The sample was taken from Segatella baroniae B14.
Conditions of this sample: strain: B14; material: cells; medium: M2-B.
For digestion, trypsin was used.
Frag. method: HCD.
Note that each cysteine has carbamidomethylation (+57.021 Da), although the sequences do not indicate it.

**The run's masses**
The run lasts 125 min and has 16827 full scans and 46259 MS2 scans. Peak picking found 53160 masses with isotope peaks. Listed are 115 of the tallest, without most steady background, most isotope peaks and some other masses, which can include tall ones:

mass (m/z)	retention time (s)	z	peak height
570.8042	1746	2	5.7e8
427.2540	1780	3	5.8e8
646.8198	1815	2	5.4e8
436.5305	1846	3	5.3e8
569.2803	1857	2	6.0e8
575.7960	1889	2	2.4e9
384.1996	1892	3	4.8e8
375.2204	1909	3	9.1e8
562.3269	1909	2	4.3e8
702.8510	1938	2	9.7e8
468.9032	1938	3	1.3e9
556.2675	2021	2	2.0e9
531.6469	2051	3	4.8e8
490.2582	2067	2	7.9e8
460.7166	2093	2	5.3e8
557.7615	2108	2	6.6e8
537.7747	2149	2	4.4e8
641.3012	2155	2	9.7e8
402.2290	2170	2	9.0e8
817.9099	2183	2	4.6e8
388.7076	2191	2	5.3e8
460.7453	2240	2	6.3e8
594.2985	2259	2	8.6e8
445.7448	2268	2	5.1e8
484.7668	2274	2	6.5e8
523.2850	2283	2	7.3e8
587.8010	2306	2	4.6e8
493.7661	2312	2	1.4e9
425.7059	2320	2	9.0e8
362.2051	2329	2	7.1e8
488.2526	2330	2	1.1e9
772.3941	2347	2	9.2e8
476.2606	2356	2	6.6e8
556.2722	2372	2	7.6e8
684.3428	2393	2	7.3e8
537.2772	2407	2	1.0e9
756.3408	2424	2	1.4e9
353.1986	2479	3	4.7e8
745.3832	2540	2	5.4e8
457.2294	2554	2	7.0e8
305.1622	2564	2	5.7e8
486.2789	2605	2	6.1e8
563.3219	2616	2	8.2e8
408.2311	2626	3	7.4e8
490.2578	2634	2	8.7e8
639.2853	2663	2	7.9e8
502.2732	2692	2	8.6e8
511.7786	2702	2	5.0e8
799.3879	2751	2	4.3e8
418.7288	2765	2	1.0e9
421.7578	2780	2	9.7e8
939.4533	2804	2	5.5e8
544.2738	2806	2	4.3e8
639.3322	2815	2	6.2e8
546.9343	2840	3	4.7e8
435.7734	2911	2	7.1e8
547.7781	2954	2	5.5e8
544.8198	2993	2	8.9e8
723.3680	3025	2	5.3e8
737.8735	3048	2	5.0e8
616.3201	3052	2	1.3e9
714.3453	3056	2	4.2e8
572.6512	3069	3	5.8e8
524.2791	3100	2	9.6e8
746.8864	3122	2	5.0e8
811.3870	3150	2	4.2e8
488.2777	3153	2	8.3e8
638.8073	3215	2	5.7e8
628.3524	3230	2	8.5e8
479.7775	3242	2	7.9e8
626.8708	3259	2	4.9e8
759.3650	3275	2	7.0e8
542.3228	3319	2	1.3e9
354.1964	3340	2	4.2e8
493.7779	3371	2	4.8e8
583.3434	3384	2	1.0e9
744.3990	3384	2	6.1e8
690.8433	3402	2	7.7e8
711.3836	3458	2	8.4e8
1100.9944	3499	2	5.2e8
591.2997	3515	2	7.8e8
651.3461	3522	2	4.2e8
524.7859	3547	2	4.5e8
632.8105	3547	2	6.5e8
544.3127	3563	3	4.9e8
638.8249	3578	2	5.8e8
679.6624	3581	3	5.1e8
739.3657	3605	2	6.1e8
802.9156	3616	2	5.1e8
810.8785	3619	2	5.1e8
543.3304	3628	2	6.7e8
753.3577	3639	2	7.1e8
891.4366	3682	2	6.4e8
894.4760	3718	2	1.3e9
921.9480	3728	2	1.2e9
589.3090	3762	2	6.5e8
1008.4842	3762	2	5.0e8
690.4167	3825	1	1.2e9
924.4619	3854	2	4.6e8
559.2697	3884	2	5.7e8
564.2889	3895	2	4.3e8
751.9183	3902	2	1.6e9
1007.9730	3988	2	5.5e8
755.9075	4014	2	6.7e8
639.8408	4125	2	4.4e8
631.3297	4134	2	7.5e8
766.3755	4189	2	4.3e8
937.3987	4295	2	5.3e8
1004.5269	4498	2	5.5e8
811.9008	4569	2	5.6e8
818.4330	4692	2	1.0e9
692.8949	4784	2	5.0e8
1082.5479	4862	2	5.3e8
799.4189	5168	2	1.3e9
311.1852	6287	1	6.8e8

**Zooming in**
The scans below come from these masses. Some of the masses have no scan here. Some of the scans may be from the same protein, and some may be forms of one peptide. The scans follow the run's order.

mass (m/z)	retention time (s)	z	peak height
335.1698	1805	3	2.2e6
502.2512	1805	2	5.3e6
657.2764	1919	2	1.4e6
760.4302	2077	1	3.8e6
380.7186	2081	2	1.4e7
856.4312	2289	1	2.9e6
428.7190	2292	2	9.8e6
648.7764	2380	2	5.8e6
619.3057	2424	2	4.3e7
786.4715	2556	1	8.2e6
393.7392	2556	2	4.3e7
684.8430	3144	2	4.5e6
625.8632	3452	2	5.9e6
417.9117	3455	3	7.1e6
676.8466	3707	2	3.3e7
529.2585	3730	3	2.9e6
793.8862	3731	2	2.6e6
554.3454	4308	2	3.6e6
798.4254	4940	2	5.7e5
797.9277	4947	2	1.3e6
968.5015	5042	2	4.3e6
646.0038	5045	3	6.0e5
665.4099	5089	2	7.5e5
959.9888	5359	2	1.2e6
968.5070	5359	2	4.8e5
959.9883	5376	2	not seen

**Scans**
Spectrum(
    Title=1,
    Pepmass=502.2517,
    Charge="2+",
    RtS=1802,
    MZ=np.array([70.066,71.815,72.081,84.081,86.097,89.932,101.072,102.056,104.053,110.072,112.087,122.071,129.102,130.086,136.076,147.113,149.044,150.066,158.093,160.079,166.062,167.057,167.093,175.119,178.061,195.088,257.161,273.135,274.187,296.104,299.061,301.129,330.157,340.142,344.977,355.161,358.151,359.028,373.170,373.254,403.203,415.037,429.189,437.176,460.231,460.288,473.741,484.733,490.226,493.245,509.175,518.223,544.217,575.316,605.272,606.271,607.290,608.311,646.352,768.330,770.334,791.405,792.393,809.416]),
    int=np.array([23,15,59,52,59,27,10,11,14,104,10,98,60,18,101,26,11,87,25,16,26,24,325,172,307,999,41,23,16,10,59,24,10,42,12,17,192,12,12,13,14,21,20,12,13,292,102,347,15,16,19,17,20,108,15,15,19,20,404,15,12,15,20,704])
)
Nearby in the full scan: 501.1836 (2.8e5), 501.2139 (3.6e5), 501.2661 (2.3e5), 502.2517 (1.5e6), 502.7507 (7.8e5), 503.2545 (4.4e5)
Plausible peptides:
1. GHYADSVVR, firm, 99%
Peak identities: {"175.119": "y1+", "274.187": "y2+", "373.254": "y3+", "460.288": "y4+", "575.316": "y5+", "646.352": "y6+", "809.416": "y7+", "473.741": "y8++", "195.088": "b2+", "358.151": "b3+", "429.189": "b4+", "544.217": "b5+", "158.093": "y1-NH3+", "257.161": "y2-NH3+", "791.405": "y7-H2O+", "792.393": "y7-NH3+", "340.142": "b3-H2O+", "167.093": "a2+", "330.157": "a3+", "493.245": "precursor-H2O++", "273.135": "int(HY-CO)", "301.129": "int(HY)", "373.170": "int(ADSV)", "72.081": "V immonium", "110.072": "H immonium", "112.087": "R-NH3 immonium", "136.076": "Y immonium"}

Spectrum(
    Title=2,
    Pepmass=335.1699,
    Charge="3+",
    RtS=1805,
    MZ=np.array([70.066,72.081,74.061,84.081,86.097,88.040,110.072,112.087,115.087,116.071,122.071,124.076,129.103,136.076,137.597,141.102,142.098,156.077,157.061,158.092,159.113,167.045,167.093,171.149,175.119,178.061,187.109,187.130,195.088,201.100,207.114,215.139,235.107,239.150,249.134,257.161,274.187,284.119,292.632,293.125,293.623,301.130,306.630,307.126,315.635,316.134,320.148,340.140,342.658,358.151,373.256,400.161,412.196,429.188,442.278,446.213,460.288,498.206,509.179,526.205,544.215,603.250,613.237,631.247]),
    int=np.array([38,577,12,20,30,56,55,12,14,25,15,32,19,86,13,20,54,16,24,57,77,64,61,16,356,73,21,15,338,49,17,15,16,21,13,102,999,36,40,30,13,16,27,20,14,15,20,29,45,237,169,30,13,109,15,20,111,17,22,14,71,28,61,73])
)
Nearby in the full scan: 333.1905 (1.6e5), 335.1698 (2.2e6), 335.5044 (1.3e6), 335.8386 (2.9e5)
The same neutral mass as scan 1, at another charge and at about the same time. The peaks in common include that scan's b2+, b3+, b4+, b5+, y1+, y2+, y3+ and y4+.
Plausible peptides:
1. GHYADSVVR, firm, 99%
Peak identities: {"175.119": "y1+", "274.187": "y2+", "137.597": "y2++", "373.256": "y3+", "187.130": "y3++", "460.288": "y4+", "195.088": "b2+", "358.151": "b3+", "429.188": "b4+", "544.215": "b5+", "631.247": "b6+", "158.092": "y1-NH3+", "257.161": "y2-NH3+", "442.278": "y4-H2O+", "340.140": "b3-H2O+", "526.205": "b5-H2O+", "613.237": "b6-H2O+", "307.126": "b6-H2O++", "167.093": "a2+", "603.250": "a6+", "159.113": "int(SV-CO)", "187.109": "int(SV)", "207.114": "int(YA-CO)", "235.107": "int(YA)", "301.130": "int(HY)", "72.081": "V immonium", "88.040": "D immonium", "110.072": "H immonium", "112.087": "R-NH3 immonium", "136.076": "Y immonium"}

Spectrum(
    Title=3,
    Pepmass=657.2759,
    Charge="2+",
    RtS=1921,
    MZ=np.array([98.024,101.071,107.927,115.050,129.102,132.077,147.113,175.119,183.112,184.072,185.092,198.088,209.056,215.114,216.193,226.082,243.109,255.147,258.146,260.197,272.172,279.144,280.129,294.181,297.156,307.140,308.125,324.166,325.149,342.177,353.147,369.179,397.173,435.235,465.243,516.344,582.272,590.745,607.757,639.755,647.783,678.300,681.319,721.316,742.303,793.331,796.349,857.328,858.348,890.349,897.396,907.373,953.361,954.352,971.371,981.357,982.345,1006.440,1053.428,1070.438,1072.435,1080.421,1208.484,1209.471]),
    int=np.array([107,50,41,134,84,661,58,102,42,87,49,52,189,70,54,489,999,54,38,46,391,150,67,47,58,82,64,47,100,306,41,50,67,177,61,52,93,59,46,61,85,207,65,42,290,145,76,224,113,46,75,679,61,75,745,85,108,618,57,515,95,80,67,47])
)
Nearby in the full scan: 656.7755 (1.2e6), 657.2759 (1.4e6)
Plausible peptides:
1. NQVNDCM[+15.9949]YPR via the M+1 peak, firm, 99%
Peak identities: {"175.119": "y1+", "272.172": "y2+", "435.235": "y3+", "582.272": "y4+", "742.303": "y5+", "857.328": "y6+", "971.371": "y7+", "1070.438": "y8+", "243.109": "b2+", "342.177": "b3+", "255.147": "y2-NH3+", "678.300": "y5-CH4SO+", "793.331": "y6-CH4SO+", "907.373": "y7-CH4SO+", "953.361": "y7-H2O+", "954.352": "y7-NH3+", "1006.440": "y8-CH4SO+", "590.745": "y9-H2O++", "226.082": "b2-NH3+", "324.166": "b3-H2O+", "325.149": "b3-NH3+", "215.114": "a2+", "101.071": "Q immonium"}

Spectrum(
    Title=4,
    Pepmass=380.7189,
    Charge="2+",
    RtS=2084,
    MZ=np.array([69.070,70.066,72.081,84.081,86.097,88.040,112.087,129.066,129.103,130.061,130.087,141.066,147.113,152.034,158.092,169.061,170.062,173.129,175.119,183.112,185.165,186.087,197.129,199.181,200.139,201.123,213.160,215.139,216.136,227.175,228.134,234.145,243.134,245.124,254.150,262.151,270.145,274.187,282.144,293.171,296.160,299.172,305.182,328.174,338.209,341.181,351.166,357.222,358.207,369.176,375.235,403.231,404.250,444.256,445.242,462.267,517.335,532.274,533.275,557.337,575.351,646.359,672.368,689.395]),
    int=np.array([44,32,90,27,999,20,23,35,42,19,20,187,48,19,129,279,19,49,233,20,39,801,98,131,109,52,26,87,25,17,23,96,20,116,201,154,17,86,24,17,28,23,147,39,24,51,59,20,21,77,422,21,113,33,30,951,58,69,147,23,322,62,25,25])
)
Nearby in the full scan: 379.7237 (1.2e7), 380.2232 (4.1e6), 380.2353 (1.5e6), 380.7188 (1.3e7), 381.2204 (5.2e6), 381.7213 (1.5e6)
Plausible peptides:
1. ANISISR, firm, 99%
Peak identities: {"175.119": "y1+", "262.151": "y2+", "375.235": "y3+", "462.267": "y4+", "575.351": "y5+", "689.395": "y6+", "186.087": "b2+", "299.172": "b3+", "245.124": "y2-NH3+", "357.222": "y3-H2O+", "358.207": "y3-NH3+", "444.256": "y4-H2O+", "445.242": "y4-NH3+", "557.337": "y5-H2O+", "672.368": "y6-NH3+", "169.061": "b2-NH3+", "282.144": "b3-NH3+", "369.176": "b4-NH3+", "158.092": "a2+", "173.129": "int(IS-CO)", "183.112": "int(IS-H2O)", "200.139": "int(NI-CO)", "201.123": "int(IS)", "228.134": "int(NI)", "86.097": "L/I immonium", "112.087": "R-NH3 immonium"}

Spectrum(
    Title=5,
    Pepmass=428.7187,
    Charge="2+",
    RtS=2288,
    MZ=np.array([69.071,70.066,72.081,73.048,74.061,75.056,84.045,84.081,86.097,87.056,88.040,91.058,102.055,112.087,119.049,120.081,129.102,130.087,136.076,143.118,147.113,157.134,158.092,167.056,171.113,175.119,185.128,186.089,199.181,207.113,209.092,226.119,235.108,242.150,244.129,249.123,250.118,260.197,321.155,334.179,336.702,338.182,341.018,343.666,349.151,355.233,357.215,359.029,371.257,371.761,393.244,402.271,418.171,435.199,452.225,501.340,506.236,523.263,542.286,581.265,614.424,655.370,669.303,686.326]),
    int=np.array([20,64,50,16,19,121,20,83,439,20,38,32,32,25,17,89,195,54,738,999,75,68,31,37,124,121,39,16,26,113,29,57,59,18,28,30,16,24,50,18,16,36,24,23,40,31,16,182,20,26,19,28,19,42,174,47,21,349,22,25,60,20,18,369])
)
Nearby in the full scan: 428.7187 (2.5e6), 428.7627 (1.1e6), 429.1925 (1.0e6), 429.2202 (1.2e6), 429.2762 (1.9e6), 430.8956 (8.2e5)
Plausible peptides:
1. GIYANYR, firm, 99%
Peak identities: {"175.119": "y1+", "338.182": "y2+", "452.225": "y3+", "523.263": "y4+", "686.326": "y5+", "343.666": "y5++", "171.113": "b2+", "334.179": "b3+", "158.092": "y1-NH3+", "321.155": "y2-NH3+", "435.199": "y3-NH3+", "506.236": "y4-NH3+", "669.303": "y5-NH3+", "143.118": "a2+", "186.089": "int(AN)", "207.113": "int(YA-CO)", "235.108": "int(YA)", "349.151": "int(YAN)", "86.097": "L/I immonium", "87.056": "N immonium", "112.087": "R-NH3 immonium", "136.076": "Y immonium"}
Likely interfering peptide: DKLVAAIK/2 at m/z 429.28, with y1+ 147.113, b2+ 244.129, y2+ 260.197, b3+ 357.215, y4+ 402.271, y5+ 501.340, y6+ 614.424

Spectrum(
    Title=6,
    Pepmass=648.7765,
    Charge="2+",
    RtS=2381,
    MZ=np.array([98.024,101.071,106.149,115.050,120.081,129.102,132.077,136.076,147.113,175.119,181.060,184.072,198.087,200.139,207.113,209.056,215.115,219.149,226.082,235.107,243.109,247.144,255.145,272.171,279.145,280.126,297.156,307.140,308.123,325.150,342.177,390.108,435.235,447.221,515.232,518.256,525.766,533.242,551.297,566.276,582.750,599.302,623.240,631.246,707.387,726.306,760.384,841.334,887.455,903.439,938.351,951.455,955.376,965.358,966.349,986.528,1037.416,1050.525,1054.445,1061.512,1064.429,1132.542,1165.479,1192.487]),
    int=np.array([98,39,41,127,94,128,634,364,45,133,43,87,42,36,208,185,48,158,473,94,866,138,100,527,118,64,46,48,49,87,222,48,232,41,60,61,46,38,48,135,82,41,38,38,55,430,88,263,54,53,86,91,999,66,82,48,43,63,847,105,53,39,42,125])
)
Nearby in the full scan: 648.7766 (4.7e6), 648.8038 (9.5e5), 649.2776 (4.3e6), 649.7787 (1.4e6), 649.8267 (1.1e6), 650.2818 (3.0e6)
Plausible peptides:
1. NQVNDCMYPR, firm, 99%
Peak identities: {"175.119": "y1+", "272.171": "y2+", "435.235": "y3+", "566.276": "y4+", "726.306": "y5+", "841.334": "y6+", "955.376": "y7+", "1054.445": "y8+", "243.109": "b2+", "342.177": "b3+", "255.145": "y2-NH3+", "938.351": "y7-NH3+", "1037.416": "y8-NH3+", "1165.479": "y9-NH3+", "582.750": "y9-H2O++", "226.082": "b2-NH3+", "325.150": "b3-NH3+", "215.115": "a2+", "390.108": "int(NDC)", "101.071": "Q immonium", "136.076": "Y immonium"}

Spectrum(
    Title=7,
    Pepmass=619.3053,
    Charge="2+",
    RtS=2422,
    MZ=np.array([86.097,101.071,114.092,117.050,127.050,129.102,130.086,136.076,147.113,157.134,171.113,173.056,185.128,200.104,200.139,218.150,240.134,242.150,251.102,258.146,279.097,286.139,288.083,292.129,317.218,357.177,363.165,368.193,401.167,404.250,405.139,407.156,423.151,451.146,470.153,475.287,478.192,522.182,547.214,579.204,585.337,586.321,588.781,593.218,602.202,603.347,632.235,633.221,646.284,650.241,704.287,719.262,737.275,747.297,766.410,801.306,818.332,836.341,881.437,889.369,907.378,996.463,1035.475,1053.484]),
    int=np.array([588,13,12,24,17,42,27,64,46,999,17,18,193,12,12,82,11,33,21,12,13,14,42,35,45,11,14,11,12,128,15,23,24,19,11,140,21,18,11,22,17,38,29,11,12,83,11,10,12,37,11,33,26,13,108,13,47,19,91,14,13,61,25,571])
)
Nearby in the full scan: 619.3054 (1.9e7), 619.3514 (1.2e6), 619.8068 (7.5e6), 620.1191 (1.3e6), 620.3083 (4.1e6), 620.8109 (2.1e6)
Plausible peptides:
1. AIGDDYQASVAK, firm, 99%
Peak identities: {"147.113": "y1+", "218.150": "y2+", "317.218": "y3+", "404.250": "y4+", "475.287": "y5+", "603.347": "y6+", "766.410": "y7+", "881.437": "y8+", "996.463": "y9+", "1053.484": "y10+", "185.128": "b2+", "242.150": "b3+", "357.177": "b4+", "129.102": "y1-H2O+", "130.086": "y1-NH3+", "200.139": "y2-H2O+", "585.337": "y6-H2O+", "586.321": "y6-NH3+", "1035.475": "y10-H2O+", "157.134": "a2+", "171.113": "int(IG)", "173.056": "int(GD)", "200.104": "int(QA)", "240.134": "int(ASV-H2O)", "251.102": "int(DY-CO)", "258.146": "int(ASV)", "279.097": "int(DY)", "286.139": "int(IGD)", "288.083": "int(GDD)", "292.129": "int(YQ)", "363.165": "int(YQA)", "401.167": "int(IGDD)", "407.156": "int(DYQ)", "451.146": "int(GDDY)", "478.192": "int(DYQA)", "522.182": "int(DDYQ)", "86.097": "L/I immonium", "101.071": "Q immonium", "136.076": "Y immonium"}

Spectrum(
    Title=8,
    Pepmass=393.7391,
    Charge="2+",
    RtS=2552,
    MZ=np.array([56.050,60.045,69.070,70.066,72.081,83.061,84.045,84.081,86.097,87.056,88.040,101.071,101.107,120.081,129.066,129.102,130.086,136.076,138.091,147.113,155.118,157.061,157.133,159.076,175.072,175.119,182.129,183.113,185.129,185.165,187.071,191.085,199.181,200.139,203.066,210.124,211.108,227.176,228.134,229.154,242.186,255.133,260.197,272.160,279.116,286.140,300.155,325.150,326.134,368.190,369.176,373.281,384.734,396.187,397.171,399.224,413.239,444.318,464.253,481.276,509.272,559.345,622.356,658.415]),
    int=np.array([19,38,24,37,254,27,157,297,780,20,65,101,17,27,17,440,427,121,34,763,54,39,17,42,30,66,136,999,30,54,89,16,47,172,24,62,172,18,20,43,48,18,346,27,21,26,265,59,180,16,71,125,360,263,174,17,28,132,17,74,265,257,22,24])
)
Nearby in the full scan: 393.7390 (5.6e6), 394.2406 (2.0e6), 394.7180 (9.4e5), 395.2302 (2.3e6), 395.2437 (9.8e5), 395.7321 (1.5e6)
Plausible peptides:
1. QVDALIK, firm, 99%
Peak identities: {"147.113": "y1+", "260.197": "y2+", "373.281": "y3+", "444.318": "y4+", "559.345": "y5+", "658.415": "y6+", "228.134": "b2+", "129.102": "y1-H2O+", "130.086": "y1-NH3+", "242.186": "y2-H2O+", "210.124": "b2-H2O+", "211.108": "b2-NH3+", "325.150": "b3-H2O+", "326.134": "b3-NH3+", "396.187": "b4-H2O+", "397.171": "b4-NH3+", "509.272": "b5-H2O+", "622.356": "b6-H2O+", "101.071": "a1+", "200.139": "a2+", "384.734": "precursor-H2O++", "157.133": "int(AL-CO)", "159.076": "int(DA-CO)", "185.129": "int(AL)", "187.071": "int(DA)", "199.181": "int(LI-CO)", "227.176": "int(LI)", "286.140": "int(VDA)", "300.155": "int(DAL)", "399.224": "int(VDAL)", "413.239": "int(DALI)", "72.081": "V immonium", "84.045": "Q-NH3 immonium", "84.081": "K-NH3 immonium", "86.097": "L/I immonium", "88.040": "D immonium", "101.107": "K immonium"}

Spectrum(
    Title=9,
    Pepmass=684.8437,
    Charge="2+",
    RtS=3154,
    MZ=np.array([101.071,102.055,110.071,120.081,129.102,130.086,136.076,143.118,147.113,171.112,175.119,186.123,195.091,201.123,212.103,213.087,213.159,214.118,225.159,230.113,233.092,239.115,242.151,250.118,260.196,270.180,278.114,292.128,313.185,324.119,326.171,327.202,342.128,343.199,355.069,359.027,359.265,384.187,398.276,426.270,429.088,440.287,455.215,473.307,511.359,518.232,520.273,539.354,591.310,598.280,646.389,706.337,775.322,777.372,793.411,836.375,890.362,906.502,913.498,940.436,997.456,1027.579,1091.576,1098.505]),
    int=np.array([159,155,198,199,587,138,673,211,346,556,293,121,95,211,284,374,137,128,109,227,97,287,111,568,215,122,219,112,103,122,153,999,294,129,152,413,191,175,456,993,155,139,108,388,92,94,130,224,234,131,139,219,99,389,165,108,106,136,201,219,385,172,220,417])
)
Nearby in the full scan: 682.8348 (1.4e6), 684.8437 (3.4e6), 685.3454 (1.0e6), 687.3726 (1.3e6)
Plausible peptides:
1. NYGQLM[+15.9949]SAELVK, good, 90%
Peak identities: {"147.113": "y1+", "359.265": "y3+", "793.411": "y7+", "906.502": "y8+", "1091.576": "y10+", "278.114": "b2+", "129.102": "y1-H2O+", "130.086": "y1-NH3+", "1027.579": "y10-CH4SO+", "250.118": "a2+", "101.071": "Q immonium", "102.055": "E immonium", "136.076": "Y immonium"}
Likely interfering peptide: VAVTGYADAGTGSAK/2 at m/z 684.34, with b2+ 171.112, b3+ 270.180, y6+ 520.273, b6+ 591.310, y8+ 706.337, b8+ 777.372, y10+ 940.436, y11+ 997.456, y12+ 1098.505

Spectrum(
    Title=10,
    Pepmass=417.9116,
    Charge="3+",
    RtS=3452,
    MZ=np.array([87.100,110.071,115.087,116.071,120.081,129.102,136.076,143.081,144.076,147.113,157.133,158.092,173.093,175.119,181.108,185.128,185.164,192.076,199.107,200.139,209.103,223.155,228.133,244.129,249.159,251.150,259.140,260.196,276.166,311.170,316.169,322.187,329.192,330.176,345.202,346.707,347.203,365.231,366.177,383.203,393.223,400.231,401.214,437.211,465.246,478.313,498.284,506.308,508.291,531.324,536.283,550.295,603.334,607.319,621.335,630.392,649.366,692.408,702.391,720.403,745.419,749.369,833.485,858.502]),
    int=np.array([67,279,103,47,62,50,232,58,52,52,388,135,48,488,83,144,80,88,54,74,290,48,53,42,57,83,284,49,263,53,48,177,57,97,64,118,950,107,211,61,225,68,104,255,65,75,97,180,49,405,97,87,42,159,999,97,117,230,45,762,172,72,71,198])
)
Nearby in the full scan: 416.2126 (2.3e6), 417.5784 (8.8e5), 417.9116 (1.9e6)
Plausible peptides:
1. ALAHLDVLAATR via the M+1 peak, firm, 99%
Peak identities: {"175.119": "y1+", "276.166": "y2+", "347.203": "y3+", "531.324": "y5+", "630.392": "y6+", "745.419": "y7+", "858.502": "y8+", "498.284": "y9++", "185.128": "b2+", "393.223": "b4+", "506.308": "b5+", "621.335": "b6+", "311.170": "b6++", "720.403": "b7+", "833.485": "b8+", "158.092": "y1-NH3+", "259.140": "y2-NH3+", "329.192": "y3-H2O+", "330.176": "y3-NH3+", "400.231": "y4-H2O+", "401.214": "y4-NH3+", "702.391": "b7-H2O+", "157.133": "a2+", "365.231": "a4+", "478.313": "a5+", "692.408": "a7+", "115.087": "int(AA-CO)", "143.081": "int(AA)", "173.093": "int(AT)", "181.108": "int(AH-CO)", "209.103": "int(AH)", "223.155": "int(HL-CO)", "244.129": "int(AAT)", "251.150": "int(HL)", "322.187": "int(LAH)", "366.177": "int(HLD)", "437.211": "int(AHLD)", "465.246": "int(HLDV)", "110.071": "H immonium"}

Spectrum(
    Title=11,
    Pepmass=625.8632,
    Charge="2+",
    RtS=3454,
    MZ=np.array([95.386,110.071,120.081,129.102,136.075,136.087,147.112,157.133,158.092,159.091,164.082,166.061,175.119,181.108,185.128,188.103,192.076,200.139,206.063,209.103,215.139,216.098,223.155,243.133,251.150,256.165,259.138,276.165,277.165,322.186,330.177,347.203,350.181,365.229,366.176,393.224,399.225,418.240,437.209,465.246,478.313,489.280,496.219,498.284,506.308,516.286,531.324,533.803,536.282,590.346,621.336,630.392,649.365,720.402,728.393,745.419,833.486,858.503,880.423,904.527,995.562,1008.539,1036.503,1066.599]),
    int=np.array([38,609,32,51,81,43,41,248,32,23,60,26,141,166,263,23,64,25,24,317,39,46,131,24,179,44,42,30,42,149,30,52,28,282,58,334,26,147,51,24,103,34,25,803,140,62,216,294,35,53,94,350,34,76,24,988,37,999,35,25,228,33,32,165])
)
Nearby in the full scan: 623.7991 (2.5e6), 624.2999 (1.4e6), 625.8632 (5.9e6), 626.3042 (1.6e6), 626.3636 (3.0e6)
Plausible peptides:
1. ALAHLDVLAATR, firm, 99%
Peak identities: {"175.119": "y1+", "276.165": "y2+", "347.203": "y3+", "418.240": "y4+", "531.324": "y5+", "630.392": "y6+", "745.419": "y7+", "858.503": "y8+", "995.562": "y9+", "498.284": "y9++", "1066.599": "y10+", "533.803": "y10++", "590.346": "y11++", "185.128": "b2+", "256.165": "b3+", "393.224": "b4+", "506.308": "b5+", "621.336": "b6+", "720.402": "b7+", "833.486": "b8+", "904.527": "b9+", "158.092": "y1-NH3+", "259.138": "y2-NH3+", "330.177": "y3-NH3+", "728.393": "y7-NH3+", "489.280": "y9-H2O++", "157.133": "a2+", "365.229": "a4+", "478.313": "a5+", "181.108": "int(AH-CO)", "209.103": "int(AH)", "223.155": "int(HL-CO)", "251.150": "int(HL)", "322.186": "int(LAH)", "366.176": "int(HLD)", "399.225": "int(DVLA)", "465.246": "int(HLDV)", "110.071": "H immonium"}

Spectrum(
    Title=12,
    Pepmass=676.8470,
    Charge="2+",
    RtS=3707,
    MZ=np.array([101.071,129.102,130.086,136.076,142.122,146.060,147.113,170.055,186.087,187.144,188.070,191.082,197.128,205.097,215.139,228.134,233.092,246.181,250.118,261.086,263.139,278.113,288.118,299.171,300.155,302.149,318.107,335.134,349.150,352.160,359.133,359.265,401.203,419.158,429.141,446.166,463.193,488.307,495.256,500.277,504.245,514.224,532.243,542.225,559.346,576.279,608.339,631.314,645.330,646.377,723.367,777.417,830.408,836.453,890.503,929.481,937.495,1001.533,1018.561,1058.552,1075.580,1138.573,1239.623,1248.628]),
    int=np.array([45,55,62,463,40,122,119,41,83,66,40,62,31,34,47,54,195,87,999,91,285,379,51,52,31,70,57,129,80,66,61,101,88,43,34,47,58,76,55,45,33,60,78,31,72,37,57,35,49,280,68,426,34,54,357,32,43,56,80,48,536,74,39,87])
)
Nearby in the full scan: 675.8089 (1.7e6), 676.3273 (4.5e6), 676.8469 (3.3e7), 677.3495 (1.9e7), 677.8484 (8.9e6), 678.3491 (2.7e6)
Relative to scan 9, the neutral mass is about 15.99 Da lighter. Shared peaks include that scan's b2+, y1+ and y3+. Shifted by that mass: that scan's y7+ to 777.417, y8+ to 890.503, y10+ to 1075.580.
Plausible peptides:
1. NYGQLMSAELVK, firm, 99%
Peak identities: {"147.113": "y1+", "246.181": "y2+", "359.265": "y3+", "488.307": "y4+", "559.346": "y5+", "646.377": "y6+", "777.417": "y7+", "890.503": "y8+", "1018.561": "y9+", "1075.580": "y10+", "278.113": "b2+", "335.134": "b3+", "463.193": "b4+", "576.279": "b5+", "129.102": "y1-H2O+", "130.086": "y1-NH3+", "1001.533": "y9-NH3+", "1058.552": "y10-NH3+", "261.086": "b2-NH3+", "318.107": "b3-NH3+", "446.166": "b4-NH3+", "250.118": "a2+", "186.087": "int(GQ)", "288.118": "int(SAE)", "299.171": "int(GQL)", "349.150": "int(YGQ)", "401.203": "int(SAEL)", "419.158": "int(MSAE)", "101.071": "Q immonium", "136.076": "Y immonium"}
Likely interfering peptide: ITSNTLDLGSFGK/2 at m/z 676.85, with b2+ 215.139, y5+ 495.256, y6+ 608.339, y7+ 723.367, y8+ 836.453, y9+ 937.495, y11+ 1138.573, y12+ 1239.623

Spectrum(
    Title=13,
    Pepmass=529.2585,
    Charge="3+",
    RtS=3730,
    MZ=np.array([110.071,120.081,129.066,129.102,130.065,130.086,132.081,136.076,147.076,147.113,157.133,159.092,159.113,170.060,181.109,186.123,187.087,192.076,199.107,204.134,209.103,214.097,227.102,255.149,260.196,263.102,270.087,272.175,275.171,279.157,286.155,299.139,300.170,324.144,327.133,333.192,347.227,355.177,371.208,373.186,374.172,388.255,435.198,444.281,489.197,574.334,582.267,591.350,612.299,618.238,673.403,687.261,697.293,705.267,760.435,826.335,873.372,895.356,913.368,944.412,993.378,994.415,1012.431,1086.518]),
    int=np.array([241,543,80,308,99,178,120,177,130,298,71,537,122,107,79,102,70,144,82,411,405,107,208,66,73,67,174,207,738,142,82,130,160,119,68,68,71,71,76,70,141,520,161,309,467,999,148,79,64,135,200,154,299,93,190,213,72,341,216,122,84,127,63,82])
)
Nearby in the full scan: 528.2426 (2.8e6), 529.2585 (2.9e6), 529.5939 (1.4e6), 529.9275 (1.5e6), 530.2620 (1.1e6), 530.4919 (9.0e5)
Plausible peptides:
1. AHPEFDESVWLAGK, firm, 99%
Peak identities: {"147.113": "y1+", "204.134": "y2+", "275.171": "y3+", "388.255": "y4+", "574.334": "y5+", "673.403": "y6+", "760.435": "y7+", "209.103": "b2+", "435.198": "b4+", "582.267": "b5+", "697.293": "b6+", "826.335": "b7+", "913.368": "b8+", "1012.431": "b9+", "129.102": "y1-H2O+", "130.086": "y1-NH3+", "186.123": "y2-H2O+", "279.157": "y5-NH3++", "895.356": "b8-H2O+", "181.109": "a2+", "129.066": "int(AG)", "199.107": "int(PE-CO)", "227.102": "int(PE)", "263.102": "int(FD)", "272.175": "int(WL-CO)", "286.155": "int(VW)", "300.170": "int(WL)", "355.177": "int(SVW-H2O)", "371.208": "int(WLA)", "373.186": "int(SVW)", "374.172": "int(PEF)", "489.197": "int(PEFD)", "618.238": "int(PEFDE)", "705.267": "int(PEFDES)", "110.071": "H immonium", "120.081": "F immonium", "159.092": "W immonium"}

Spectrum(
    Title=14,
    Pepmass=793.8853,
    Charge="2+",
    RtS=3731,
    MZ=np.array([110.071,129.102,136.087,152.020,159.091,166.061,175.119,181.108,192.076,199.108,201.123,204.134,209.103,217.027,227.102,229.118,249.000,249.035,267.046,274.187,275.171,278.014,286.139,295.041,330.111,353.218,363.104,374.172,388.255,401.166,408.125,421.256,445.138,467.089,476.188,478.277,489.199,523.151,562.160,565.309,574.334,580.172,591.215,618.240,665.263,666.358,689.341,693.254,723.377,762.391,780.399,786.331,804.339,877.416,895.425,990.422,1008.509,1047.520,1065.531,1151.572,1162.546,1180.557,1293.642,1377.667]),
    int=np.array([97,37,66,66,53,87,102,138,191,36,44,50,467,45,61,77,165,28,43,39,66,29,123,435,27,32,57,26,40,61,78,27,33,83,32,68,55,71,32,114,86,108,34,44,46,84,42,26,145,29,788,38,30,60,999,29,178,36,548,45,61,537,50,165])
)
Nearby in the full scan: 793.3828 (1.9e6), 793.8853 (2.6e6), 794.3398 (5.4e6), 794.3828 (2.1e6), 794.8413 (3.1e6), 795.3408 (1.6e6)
Plausible peptides:
1. AHPEFDESVWLAGK via the M+1 peak, fair, 80%
Peak identities: {"204.134": "y2+", "275.171": "y3+", "388.255": "y4+", "574.334": "y5+", "1151.572": "y10+", "1377.667": "y12+", "689.341": "y12++", "209.103": "b2+", "129.102": "y1-H2O+", "181.108": "a2+", "110.071": "H immonium", "159.091": "W immonium"}

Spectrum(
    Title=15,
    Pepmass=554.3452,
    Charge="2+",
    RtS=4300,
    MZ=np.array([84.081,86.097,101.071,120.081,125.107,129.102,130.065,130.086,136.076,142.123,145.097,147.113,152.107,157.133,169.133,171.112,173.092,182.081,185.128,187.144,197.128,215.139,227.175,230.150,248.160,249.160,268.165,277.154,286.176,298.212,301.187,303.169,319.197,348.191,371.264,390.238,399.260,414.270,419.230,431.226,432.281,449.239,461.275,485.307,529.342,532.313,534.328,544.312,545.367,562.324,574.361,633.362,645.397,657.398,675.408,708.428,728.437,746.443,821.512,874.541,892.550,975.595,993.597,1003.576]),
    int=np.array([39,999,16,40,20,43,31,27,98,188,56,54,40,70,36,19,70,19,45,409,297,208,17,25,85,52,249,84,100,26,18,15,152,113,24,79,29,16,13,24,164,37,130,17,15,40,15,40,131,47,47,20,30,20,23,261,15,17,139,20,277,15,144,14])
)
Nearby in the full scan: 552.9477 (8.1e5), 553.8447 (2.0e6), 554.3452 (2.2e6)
Plausible peptides:
1. ITALYLLATK via the M+1 peak, firm, 99%
Peak identities: {"147.113": "y1+", "248.160": "y2+", "319.197": "y3+", "432.281": "y4+", "545.367": "y5+", "708.428": "y6+", "821.512": "y7+", "892.550": "y8+", "993.597": "y9+", "215.139": "b2+", "286.176": "b3+", "399.260": "b4+", "562.324": "b5+", "675.408": "b6+", "129.102": "y1-H2O+", "130.086": "y1-NH3+", "230.150": "y2-H2O+", "301.187": "y3-H2O+", "414.270": "y4-H2O+", "874.541": "y8-H2O+", "975.595": "y9-H2O+", "197.128": "b2-H2O+", "268.165": "b3-H2O+", "544.312": "b5-H2O+", "657.398": "b6-H2O+", "187.144": "a2+", "371.264": "a4+", "534.328": "a5+", "145.097": "int(TA-CO)", "157.133": "int(AL-CO)", "173.092": "int(TA)", "185.128": "int(AL)", "227.175": "int(LL)", "249.160": "int(LY-CO)", "277.154": "int(LY)", "298.212": "int(LLA)", "348.191": "int(ALY)", "390.238": "int(LYL)", "449.239": "int(TALY)", "461.275": "int(ALYL)", "84.081": "K-NH3 immonium", "86.097": "L/I immonium", "136.076": "Y immonium"}

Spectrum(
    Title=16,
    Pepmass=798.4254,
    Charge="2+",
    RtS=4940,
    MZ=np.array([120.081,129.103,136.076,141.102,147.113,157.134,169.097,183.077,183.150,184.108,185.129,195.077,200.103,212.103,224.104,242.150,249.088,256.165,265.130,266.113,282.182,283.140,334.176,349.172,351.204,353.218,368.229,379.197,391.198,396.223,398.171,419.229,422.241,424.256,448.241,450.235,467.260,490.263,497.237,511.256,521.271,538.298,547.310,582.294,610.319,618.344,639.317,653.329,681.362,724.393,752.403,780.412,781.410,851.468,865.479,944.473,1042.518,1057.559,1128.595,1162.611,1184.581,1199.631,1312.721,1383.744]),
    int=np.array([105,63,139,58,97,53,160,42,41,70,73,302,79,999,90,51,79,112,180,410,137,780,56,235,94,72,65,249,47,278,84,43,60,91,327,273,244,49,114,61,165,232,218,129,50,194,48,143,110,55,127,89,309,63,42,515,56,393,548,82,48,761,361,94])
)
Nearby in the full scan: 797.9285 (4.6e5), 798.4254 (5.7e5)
Plausible peptides:
1. NPALAAIYYAVVSDK via the M+1 peak, firm, 99%
Peak identities: {"147.113": "y1+", "349.172": "y3+", "448.241": "y4+", "547.310": "y5+", "618.344": "y6+", "781.410": "y7+", "944.473": "y8+", "1057.559": "y9+", "1128.595": "y10+", "1199.631": "y11+", "1312.721": "y12+", "1383.744": "y13+", "212.103": "b2+", "283.140": "b3+", "396.223": "b4+", "467.260": "b5+", "538.298": "b6+", "129.103": "y1-H2O+", "195.077": "b2-NH3+", "265.130": "b3-H2O+", "266.113": "b3-NH3+", "379.197": "b4-NH3+", "450.235": "b5-NH3+", "521.271": "b6-NH3+", "184.108": "a2+", "368.229": "a4+", "141.102": "int(PA-CO)", "157.134": "int(AL-CO)", "169.097": "int(PA)", "185.129": "int(AL)", "256.165": "int(ALA)", "282.182": "int(PAL)", "334.176": "int(YAV)", "353.218": "int(PALA)", "398.171": "int(YYA)", "419.229": "int(AAIY)", "424.256": "int(PALAA)", "497.237": "int(YYAV)", "511.256": "int(AIYY)", "136.076": "Y immonium"}

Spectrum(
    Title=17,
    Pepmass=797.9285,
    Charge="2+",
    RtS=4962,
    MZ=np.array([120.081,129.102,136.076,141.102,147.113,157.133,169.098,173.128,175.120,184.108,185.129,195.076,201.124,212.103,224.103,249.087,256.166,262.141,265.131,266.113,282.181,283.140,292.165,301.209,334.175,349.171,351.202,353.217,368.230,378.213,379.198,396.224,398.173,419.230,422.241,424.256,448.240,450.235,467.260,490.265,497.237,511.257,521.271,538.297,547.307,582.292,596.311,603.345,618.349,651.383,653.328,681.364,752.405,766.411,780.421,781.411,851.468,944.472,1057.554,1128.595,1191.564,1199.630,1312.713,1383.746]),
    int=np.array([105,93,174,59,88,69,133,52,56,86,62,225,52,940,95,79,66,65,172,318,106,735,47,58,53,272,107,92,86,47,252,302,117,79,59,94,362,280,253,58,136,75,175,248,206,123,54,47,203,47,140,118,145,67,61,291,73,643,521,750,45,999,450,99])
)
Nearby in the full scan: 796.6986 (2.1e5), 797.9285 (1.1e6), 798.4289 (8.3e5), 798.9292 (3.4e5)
Plausible peptides:
1. NPALAAIYYAVVSDK, firm, 99%
Peak identities: {"147.113": "y1+", "262.141": "y2+", "349.171": "y3+", "448.240": "y4+", "547.307": "y5+", "618.349": "y6+", "781.411": "y7+", "944.472": "y8+", "1057.554": "y9+", "1128.595": "y10+", "1199.630": "y11+", "1312.713": "y12+", "1383.746": "y13+", "212.103": "b2+", "283.140": "b3+", "396.224": "b4+", "467.260": "b5+", "538.297": "b6+", "651.383": "b7+", "129.102": "y1-H2O+", "195.076": "b2-NH3+", "265.131": "b3-H2O+", "266.113": "b3-NH3+", "378.213": "b4-H2O+", "379.198": "b4-NH3+", "450.235": "b5-NH3+", "521.271": "b6-NH3+", "184.108": "a2+", "368.230": "a4+", "141.102": "int(PA-CO)", "157.133": "int(AL-CO)", "169.098": "int(PA)", "185.129": "int(AL)", "256.166": "int(ALA)", "282.181": "int(PAL)", "334.175": "int(YAV)", "353.217": "int(PALA)", "398.173": "int(YYA)", "419.230": "int(AAIY)", "424.256": "int(PALAA)", "497.237": "int(YYAV)", "511.257": "int(AIYY)", "136.076": "Y immonium"}

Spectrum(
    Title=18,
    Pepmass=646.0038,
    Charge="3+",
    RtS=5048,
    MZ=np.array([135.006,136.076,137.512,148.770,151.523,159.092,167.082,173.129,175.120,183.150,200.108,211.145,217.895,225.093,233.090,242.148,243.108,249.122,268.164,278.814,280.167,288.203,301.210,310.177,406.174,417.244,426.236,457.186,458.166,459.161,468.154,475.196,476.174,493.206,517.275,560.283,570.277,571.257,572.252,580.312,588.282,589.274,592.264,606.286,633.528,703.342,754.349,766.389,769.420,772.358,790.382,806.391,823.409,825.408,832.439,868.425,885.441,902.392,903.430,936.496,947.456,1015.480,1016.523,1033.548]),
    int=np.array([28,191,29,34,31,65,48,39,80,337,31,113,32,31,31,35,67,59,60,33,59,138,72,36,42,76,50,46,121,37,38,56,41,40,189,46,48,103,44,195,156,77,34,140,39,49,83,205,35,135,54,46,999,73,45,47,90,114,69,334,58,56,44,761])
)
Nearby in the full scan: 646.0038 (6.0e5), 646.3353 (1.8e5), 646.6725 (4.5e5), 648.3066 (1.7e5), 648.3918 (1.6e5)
Plausible peptides:
1. QNYSLPSLPIGWYEIR, firm, 99%
Peak identities: {"175.120": "y1+", "288.203": "y2+", "417.244": "y3+", "580.312": "y4+", "766.389": "y5+", "823.409": "y6+", "936.496": "y7+", "1033.548": "y8+", "517.275": "y8++", "243.108": "b2+", "406.174": "b3+", "493.206": "b4+", "606.286": "b5+", "703.342": "b6+", "790.382": "b7+", "806.391": "y6-NH3+", "1016.523": "y8-NH3+", "475.196": "b4-H2O+", "476.174": "b4-NH3+", "588.282": "b5-H2O+", "772.358": "b7-H2O+", "885.441": "b8-H2O+", "183.150": "int(LP-CO)", "211.145": "int(LP)", "268.164": "int(PIG)", "136.076": "Y immonium", "159.092": "W immonium"}

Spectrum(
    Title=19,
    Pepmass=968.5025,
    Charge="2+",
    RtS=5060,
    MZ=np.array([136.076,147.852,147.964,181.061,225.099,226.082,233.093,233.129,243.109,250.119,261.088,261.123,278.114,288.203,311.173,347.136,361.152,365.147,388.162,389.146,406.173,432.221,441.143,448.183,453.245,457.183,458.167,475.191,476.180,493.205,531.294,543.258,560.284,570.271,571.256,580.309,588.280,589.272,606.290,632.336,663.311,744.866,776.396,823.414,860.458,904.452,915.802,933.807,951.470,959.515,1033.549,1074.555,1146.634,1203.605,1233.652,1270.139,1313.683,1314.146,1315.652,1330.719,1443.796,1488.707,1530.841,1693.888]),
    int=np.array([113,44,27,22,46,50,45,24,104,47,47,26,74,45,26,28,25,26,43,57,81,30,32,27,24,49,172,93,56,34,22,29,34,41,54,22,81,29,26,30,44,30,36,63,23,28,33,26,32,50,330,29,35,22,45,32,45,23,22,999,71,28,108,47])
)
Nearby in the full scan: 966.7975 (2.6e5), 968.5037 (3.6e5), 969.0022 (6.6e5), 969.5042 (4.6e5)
The same neutral mass as scan 18, at another charge and at about the same time. Shared peaks include scan 18's b2+, b3+, b4+, b5+, y2+, y4+, y6+ and y8+.
Plausible peptides:
1. QNYSLPSLPIGWYEIR, firm, 99%
Peak identities: {"288.203": "y2+", "580.309": "y4+", "823.414": "y6+", "1033.549": "y8+", "1146.634": "y9+", "1233.652": "y10+", "1330.719": "y11+", "1443.796": "y12+", "1530.841": "y13+", "1693.888": "y14+", "243.109": "b2+", "406.173": "b3+", "493.205": "b4+", "606.290": "b5+", "1313.683": "y11-NH3+", "225.099": "b2-H2O+", "226.082": "b2-NH3+", "388.162": "b3-H2O+", "389.146": "b3-NH3+", "475.191": "b4-H2O+", "476.180": "b4-NH3+", "588.280": "b5-H2O+", "250.119": "int(NY-CO)", "278.114": "int(NY)", "347.136": "int(NYS-H2O)", "365.147": "int(NYS)", "136.076": "Y immonium"}

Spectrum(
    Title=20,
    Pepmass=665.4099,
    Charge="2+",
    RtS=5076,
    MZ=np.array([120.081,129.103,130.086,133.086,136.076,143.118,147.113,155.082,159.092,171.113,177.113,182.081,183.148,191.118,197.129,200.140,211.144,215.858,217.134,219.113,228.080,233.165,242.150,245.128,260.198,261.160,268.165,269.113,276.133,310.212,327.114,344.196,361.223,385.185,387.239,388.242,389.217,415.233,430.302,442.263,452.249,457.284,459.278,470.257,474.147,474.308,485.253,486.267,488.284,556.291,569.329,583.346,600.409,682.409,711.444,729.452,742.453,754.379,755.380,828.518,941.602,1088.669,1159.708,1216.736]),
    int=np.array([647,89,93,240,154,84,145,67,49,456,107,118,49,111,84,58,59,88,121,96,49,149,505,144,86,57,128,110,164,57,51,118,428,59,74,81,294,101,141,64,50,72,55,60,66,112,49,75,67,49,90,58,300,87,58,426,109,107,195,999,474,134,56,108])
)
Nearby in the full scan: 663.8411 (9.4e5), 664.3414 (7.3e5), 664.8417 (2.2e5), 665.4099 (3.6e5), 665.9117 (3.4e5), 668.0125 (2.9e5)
Plausible peptides:
1. LGAFIVEGLGLIK, firm, 99%
Peak identities: {"147.113": "y1+", "260.198": "y2+", "430.302": "y4+", "600.409": "y6+", "729.452": "y7+", "828.518": "y8+", "941.602": "y9+", "1088.669": "y10+", "1159.708": "y11+", "1216.736": "y12+", "171.113": "b2+", "242.150": "b3+", "389.217": "b4+", "129.103": "y1-H2O+", "130.086": "y1-NH3+", "711.444": "y7-H2O+", "143.118": "a2+", "361.223": "a4+", "191.118": "int(AF-CO)", "219.113": "int(AF)", "233.165": "int(FI-CO)", "261.160": "int(FI)", "276.133": "int(GAF)", "120.081": "F immonium"}

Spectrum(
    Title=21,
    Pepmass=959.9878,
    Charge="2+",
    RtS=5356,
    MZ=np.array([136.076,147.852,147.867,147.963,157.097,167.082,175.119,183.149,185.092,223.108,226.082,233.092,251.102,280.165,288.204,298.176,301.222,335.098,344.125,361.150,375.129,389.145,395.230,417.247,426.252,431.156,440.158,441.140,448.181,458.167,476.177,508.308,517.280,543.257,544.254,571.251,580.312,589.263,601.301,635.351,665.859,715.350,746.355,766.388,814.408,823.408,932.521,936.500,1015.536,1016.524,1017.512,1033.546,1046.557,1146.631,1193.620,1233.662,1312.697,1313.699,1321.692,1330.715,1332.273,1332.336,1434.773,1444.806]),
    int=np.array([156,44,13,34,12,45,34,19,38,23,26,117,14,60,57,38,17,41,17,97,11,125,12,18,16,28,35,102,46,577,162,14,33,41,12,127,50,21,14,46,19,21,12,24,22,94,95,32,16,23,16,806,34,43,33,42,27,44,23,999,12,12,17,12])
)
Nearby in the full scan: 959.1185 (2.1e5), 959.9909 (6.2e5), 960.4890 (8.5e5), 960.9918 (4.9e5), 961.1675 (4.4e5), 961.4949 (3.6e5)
Compared with scan 18, the neutral mass is about 17.03 Da lighter. Shared peaks include that scan's y2+, y3+, y4+, y5+, y6+, y7+, y8+ and y8++. Shifted by that mass: that scan's b2+ to 226.082, b3+ to 389.145, b4+ to 476.177, b5+ to 589.263.
Plausible peptides:
1. [-17.0265]-QNYSLPSLPIGWYEIR, firm, 99%
Peak identities: {"175.119": "y1+", "288.204": "y2+", "417.247": "y3+", "580.312": "y4+", "766.388": "y5+", "823.408": "y6+", "936.500": "y7+", "1033.546": "y8+", "517.280": "y8++", "1146.631": "y9+", "1233.662": "y10+", "1330.715": "y11+", "665.859": "y11++", "226.082": "b2+", "389.145": "b3+", "476.177": "b4+", "589.263": "b5+", "1015.536": "y8-H2O+", "1016.524": "y8-NH3+", "1312.697": "y11-H2O+", "1313.699": "y11-NH3+", "458.167": "b4-H2O+", "571.251": "b5-H2O+", "361.150": "a3+", "448.181": "a4+", "157.097": "int(PS-CO)", "167.082": "int(PS-H2O)", "185.092": "int(PS)", "223.108": "int(YS-CO)", "233.092": "int(YS-H2O)", "251.102": "int(YS)", "280.165": "int(SLP-H2O)", "298.176": "int(SLP)", "395.230": "int(PSLP)", "746.355": "int(PIGWYE)", "136.076": "Y immonium"}

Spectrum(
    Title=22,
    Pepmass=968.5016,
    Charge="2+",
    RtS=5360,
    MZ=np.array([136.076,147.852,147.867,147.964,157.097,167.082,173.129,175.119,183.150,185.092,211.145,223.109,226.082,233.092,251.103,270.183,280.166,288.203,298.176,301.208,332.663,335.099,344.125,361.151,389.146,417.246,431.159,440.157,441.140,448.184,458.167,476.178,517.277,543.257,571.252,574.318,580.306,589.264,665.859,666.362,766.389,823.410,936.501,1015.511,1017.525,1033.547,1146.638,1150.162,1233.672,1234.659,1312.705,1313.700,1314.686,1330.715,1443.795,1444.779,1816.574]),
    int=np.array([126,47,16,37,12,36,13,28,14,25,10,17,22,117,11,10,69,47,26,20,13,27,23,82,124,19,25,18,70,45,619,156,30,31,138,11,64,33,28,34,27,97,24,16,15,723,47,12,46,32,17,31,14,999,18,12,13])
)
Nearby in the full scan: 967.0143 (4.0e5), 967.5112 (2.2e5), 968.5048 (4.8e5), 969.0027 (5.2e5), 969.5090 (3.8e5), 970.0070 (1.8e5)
The same neutral mass as scan 18, in a different charge state, but 5 min later. Shared peaks include that scan's y2+, y3+, y4+, y5+, y6+, y7+, y8+ and y8++.
Plausible peptides:
1. QNYSLPSLPIGWYEIR, firm, 99%
Peak identities: {"175.119": "y1+", "288.203": "y2+", "417.246": "y3+", "580.306": "y4+", "766.389": "y5+", "823.410": "y6+", "936.501": "y7+", "1033.547": "y8+", "517.277": "y8++", "1146.638": "y9+", "1233.672": "y10+", "1330.715": "y11+", "665.859": "y11++", "1443.795": "y12+", "1312.705": "y11-H2O+", "1313.700": "y11-NH3+", "226.082": "b2-NH3+", "389.146": "b3-NH3+", "476.178": "b4-NH3+", "589.264": "b5-NH3+", "157.097": "int(PS-CO)", "167.082": "int(PS-H2O)", "183.150": "int(LP-CO)", "185.092": "int(PS)", "211.145": "int(LP)", "223.109": "int(YS-CO)", "233.092": "int(YS-H2O)", "251.103": "int(YS)", "280.166": "int(SLP-H2O)", "298.176": "int(SLP)", "136.076": "Y immonium", "666.362": "y11++ 13C"}

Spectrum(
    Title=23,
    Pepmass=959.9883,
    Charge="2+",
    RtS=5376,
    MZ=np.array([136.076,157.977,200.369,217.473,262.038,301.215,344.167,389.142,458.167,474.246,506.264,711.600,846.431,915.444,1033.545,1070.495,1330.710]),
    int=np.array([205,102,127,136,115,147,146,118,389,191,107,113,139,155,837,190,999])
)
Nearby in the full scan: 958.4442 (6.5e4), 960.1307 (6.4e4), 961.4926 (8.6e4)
The same precursor as scan 21 and at about the same time. The peaks in common include that scan's b3+, y8+ and y11+.
Plausible peptides:
1. [-17.0265]-QNYSLPSLPIGWYEIR, tentative, 60%
Peak identities: {"1033.545": "y8+", "1330.710": "y11+", "389.142": "b3+", "458.167": "b4-H2O+", "136.076": "Y immonium"}

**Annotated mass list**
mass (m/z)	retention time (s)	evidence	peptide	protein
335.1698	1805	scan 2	GHYADSVVR	Alpha-2-macroglobulin family N-region (D8DVA9)
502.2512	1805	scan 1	GHYADSVVR	Alpha-2-macroglobulin family N-region (D8DVA9)
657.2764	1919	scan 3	NQVNDCM[+15.9949]YPR via the M+1 peak	Alpha-2-macroglobulin family N-region (D8DVA9)
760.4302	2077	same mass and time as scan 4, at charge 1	ANISISR	Alpha-2-macroglobulin family N-region (D8DVA9)
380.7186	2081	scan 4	ANISISR	Alpha-2-macroglobulin family N-region (D8DVA9)
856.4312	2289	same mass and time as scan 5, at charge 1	GIYANYR	Alpha-2-macroglobulin family N-region (D8DVA9)
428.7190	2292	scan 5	GIYANYR	Alpha-2-macroglobulin family N-region (D8DVA9)
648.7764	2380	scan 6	NQVNDCMYPR	Alpha-2-macroglobulin family N-region (D8DVA9)
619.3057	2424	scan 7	AIGDDYQASVAK	Alpha-2-macroglobulin family N-region (D8DVA9)
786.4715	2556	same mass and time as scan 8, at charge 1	QVDALIK	Alpha-2-macroglobulin family N-region (D8DVA9)
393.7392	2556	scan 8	QVDALIK	Alpha-2-macroglobulin family N-region (D8DVA9)
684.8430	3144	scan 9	NYGQLM[+15.9949]SAELVK	Alpha-2-macroglobulin family N-region (D8DVA9)
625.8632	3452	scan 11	ALAHLDVLAATR	Alpha-2-macroglobulin family N-region (D8DVA9)
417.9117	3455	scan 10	ALAHLDVLAATR via the M+1 peak	Alpha-2-macroglobulin family N-region (D8DVA9)
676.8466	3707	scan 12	NYGQLMSAELVK	Alpha-2-macroglobulin family N-region (D8DVA9)
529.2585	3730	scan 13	AHPEFDESVWLAGK	Alpha-2-macroglobulin family N-region (D8DVA9)
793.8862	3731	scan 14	AHPEFDESVWLAGK via the M+1 peak (uncertain)	Alpha-2-macroglobulin family N-region (D8DVA9), if the peptide is right
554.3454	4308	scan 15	ITALYLLATK via the M+1 peak	Alpha-2-macroglobulin family N-region (D8DVA9)
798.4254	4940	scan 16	NPALAAIYYAVVSDK via the M+1 peak	Alpha-2-macroglobulin family N-region (D8DVA9)
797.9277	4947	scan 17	NPALAAIYYAVVSDK	Alpha-2-macroglobulin family N-region (D8DVA9)
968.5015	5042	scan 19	QNYSLPSLPIGWYEIR	Alpha-2-macroglobulin family N-region (D8DVA9)
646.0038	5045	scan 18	QNYSLPSLPIGWYEIR	Alpha-2-macroglobulin family N-region (D8DVA9)
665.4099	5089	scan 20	LGAFIVEGLGLIK	Alpha-2-macroglobulin family N-region (D8DVA9)
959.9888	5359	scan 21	[-17.0265]-QNYSLPSLPIGWYEIR	Alpha-2-macroglobulin family N-region (D8DVA9)
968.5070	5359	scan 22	QNYSLPSLPIGWYEIR	Alpha-2-macroglobulin family N-region (D8DVA9)
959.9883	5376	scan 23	[-17.0265]-QNYSLPSLPIGWYEIR (uncertain)	Alpha-2-macroglobulin family N-region (D8DVA9), if the peptide is right

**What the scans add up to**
- Scans 1, 2, 3, 4, 5, 6, 7, 8, 9, 10, 11, 12, 13, 15, 16, 17, 18, 19, 20, 21 and 22: 13 peptides of Alpha-2-macroglobulin family N-region (PBR_0909, D8DVA9, Segatella baroniae). These scans cover residues 70-81, 95-101, 111-125, 128-139, 185-197, 203-223, 235-243, 256-272, 329-356 and 361-370 of its 1899 residues. Scans 14 and 23 may belong here too.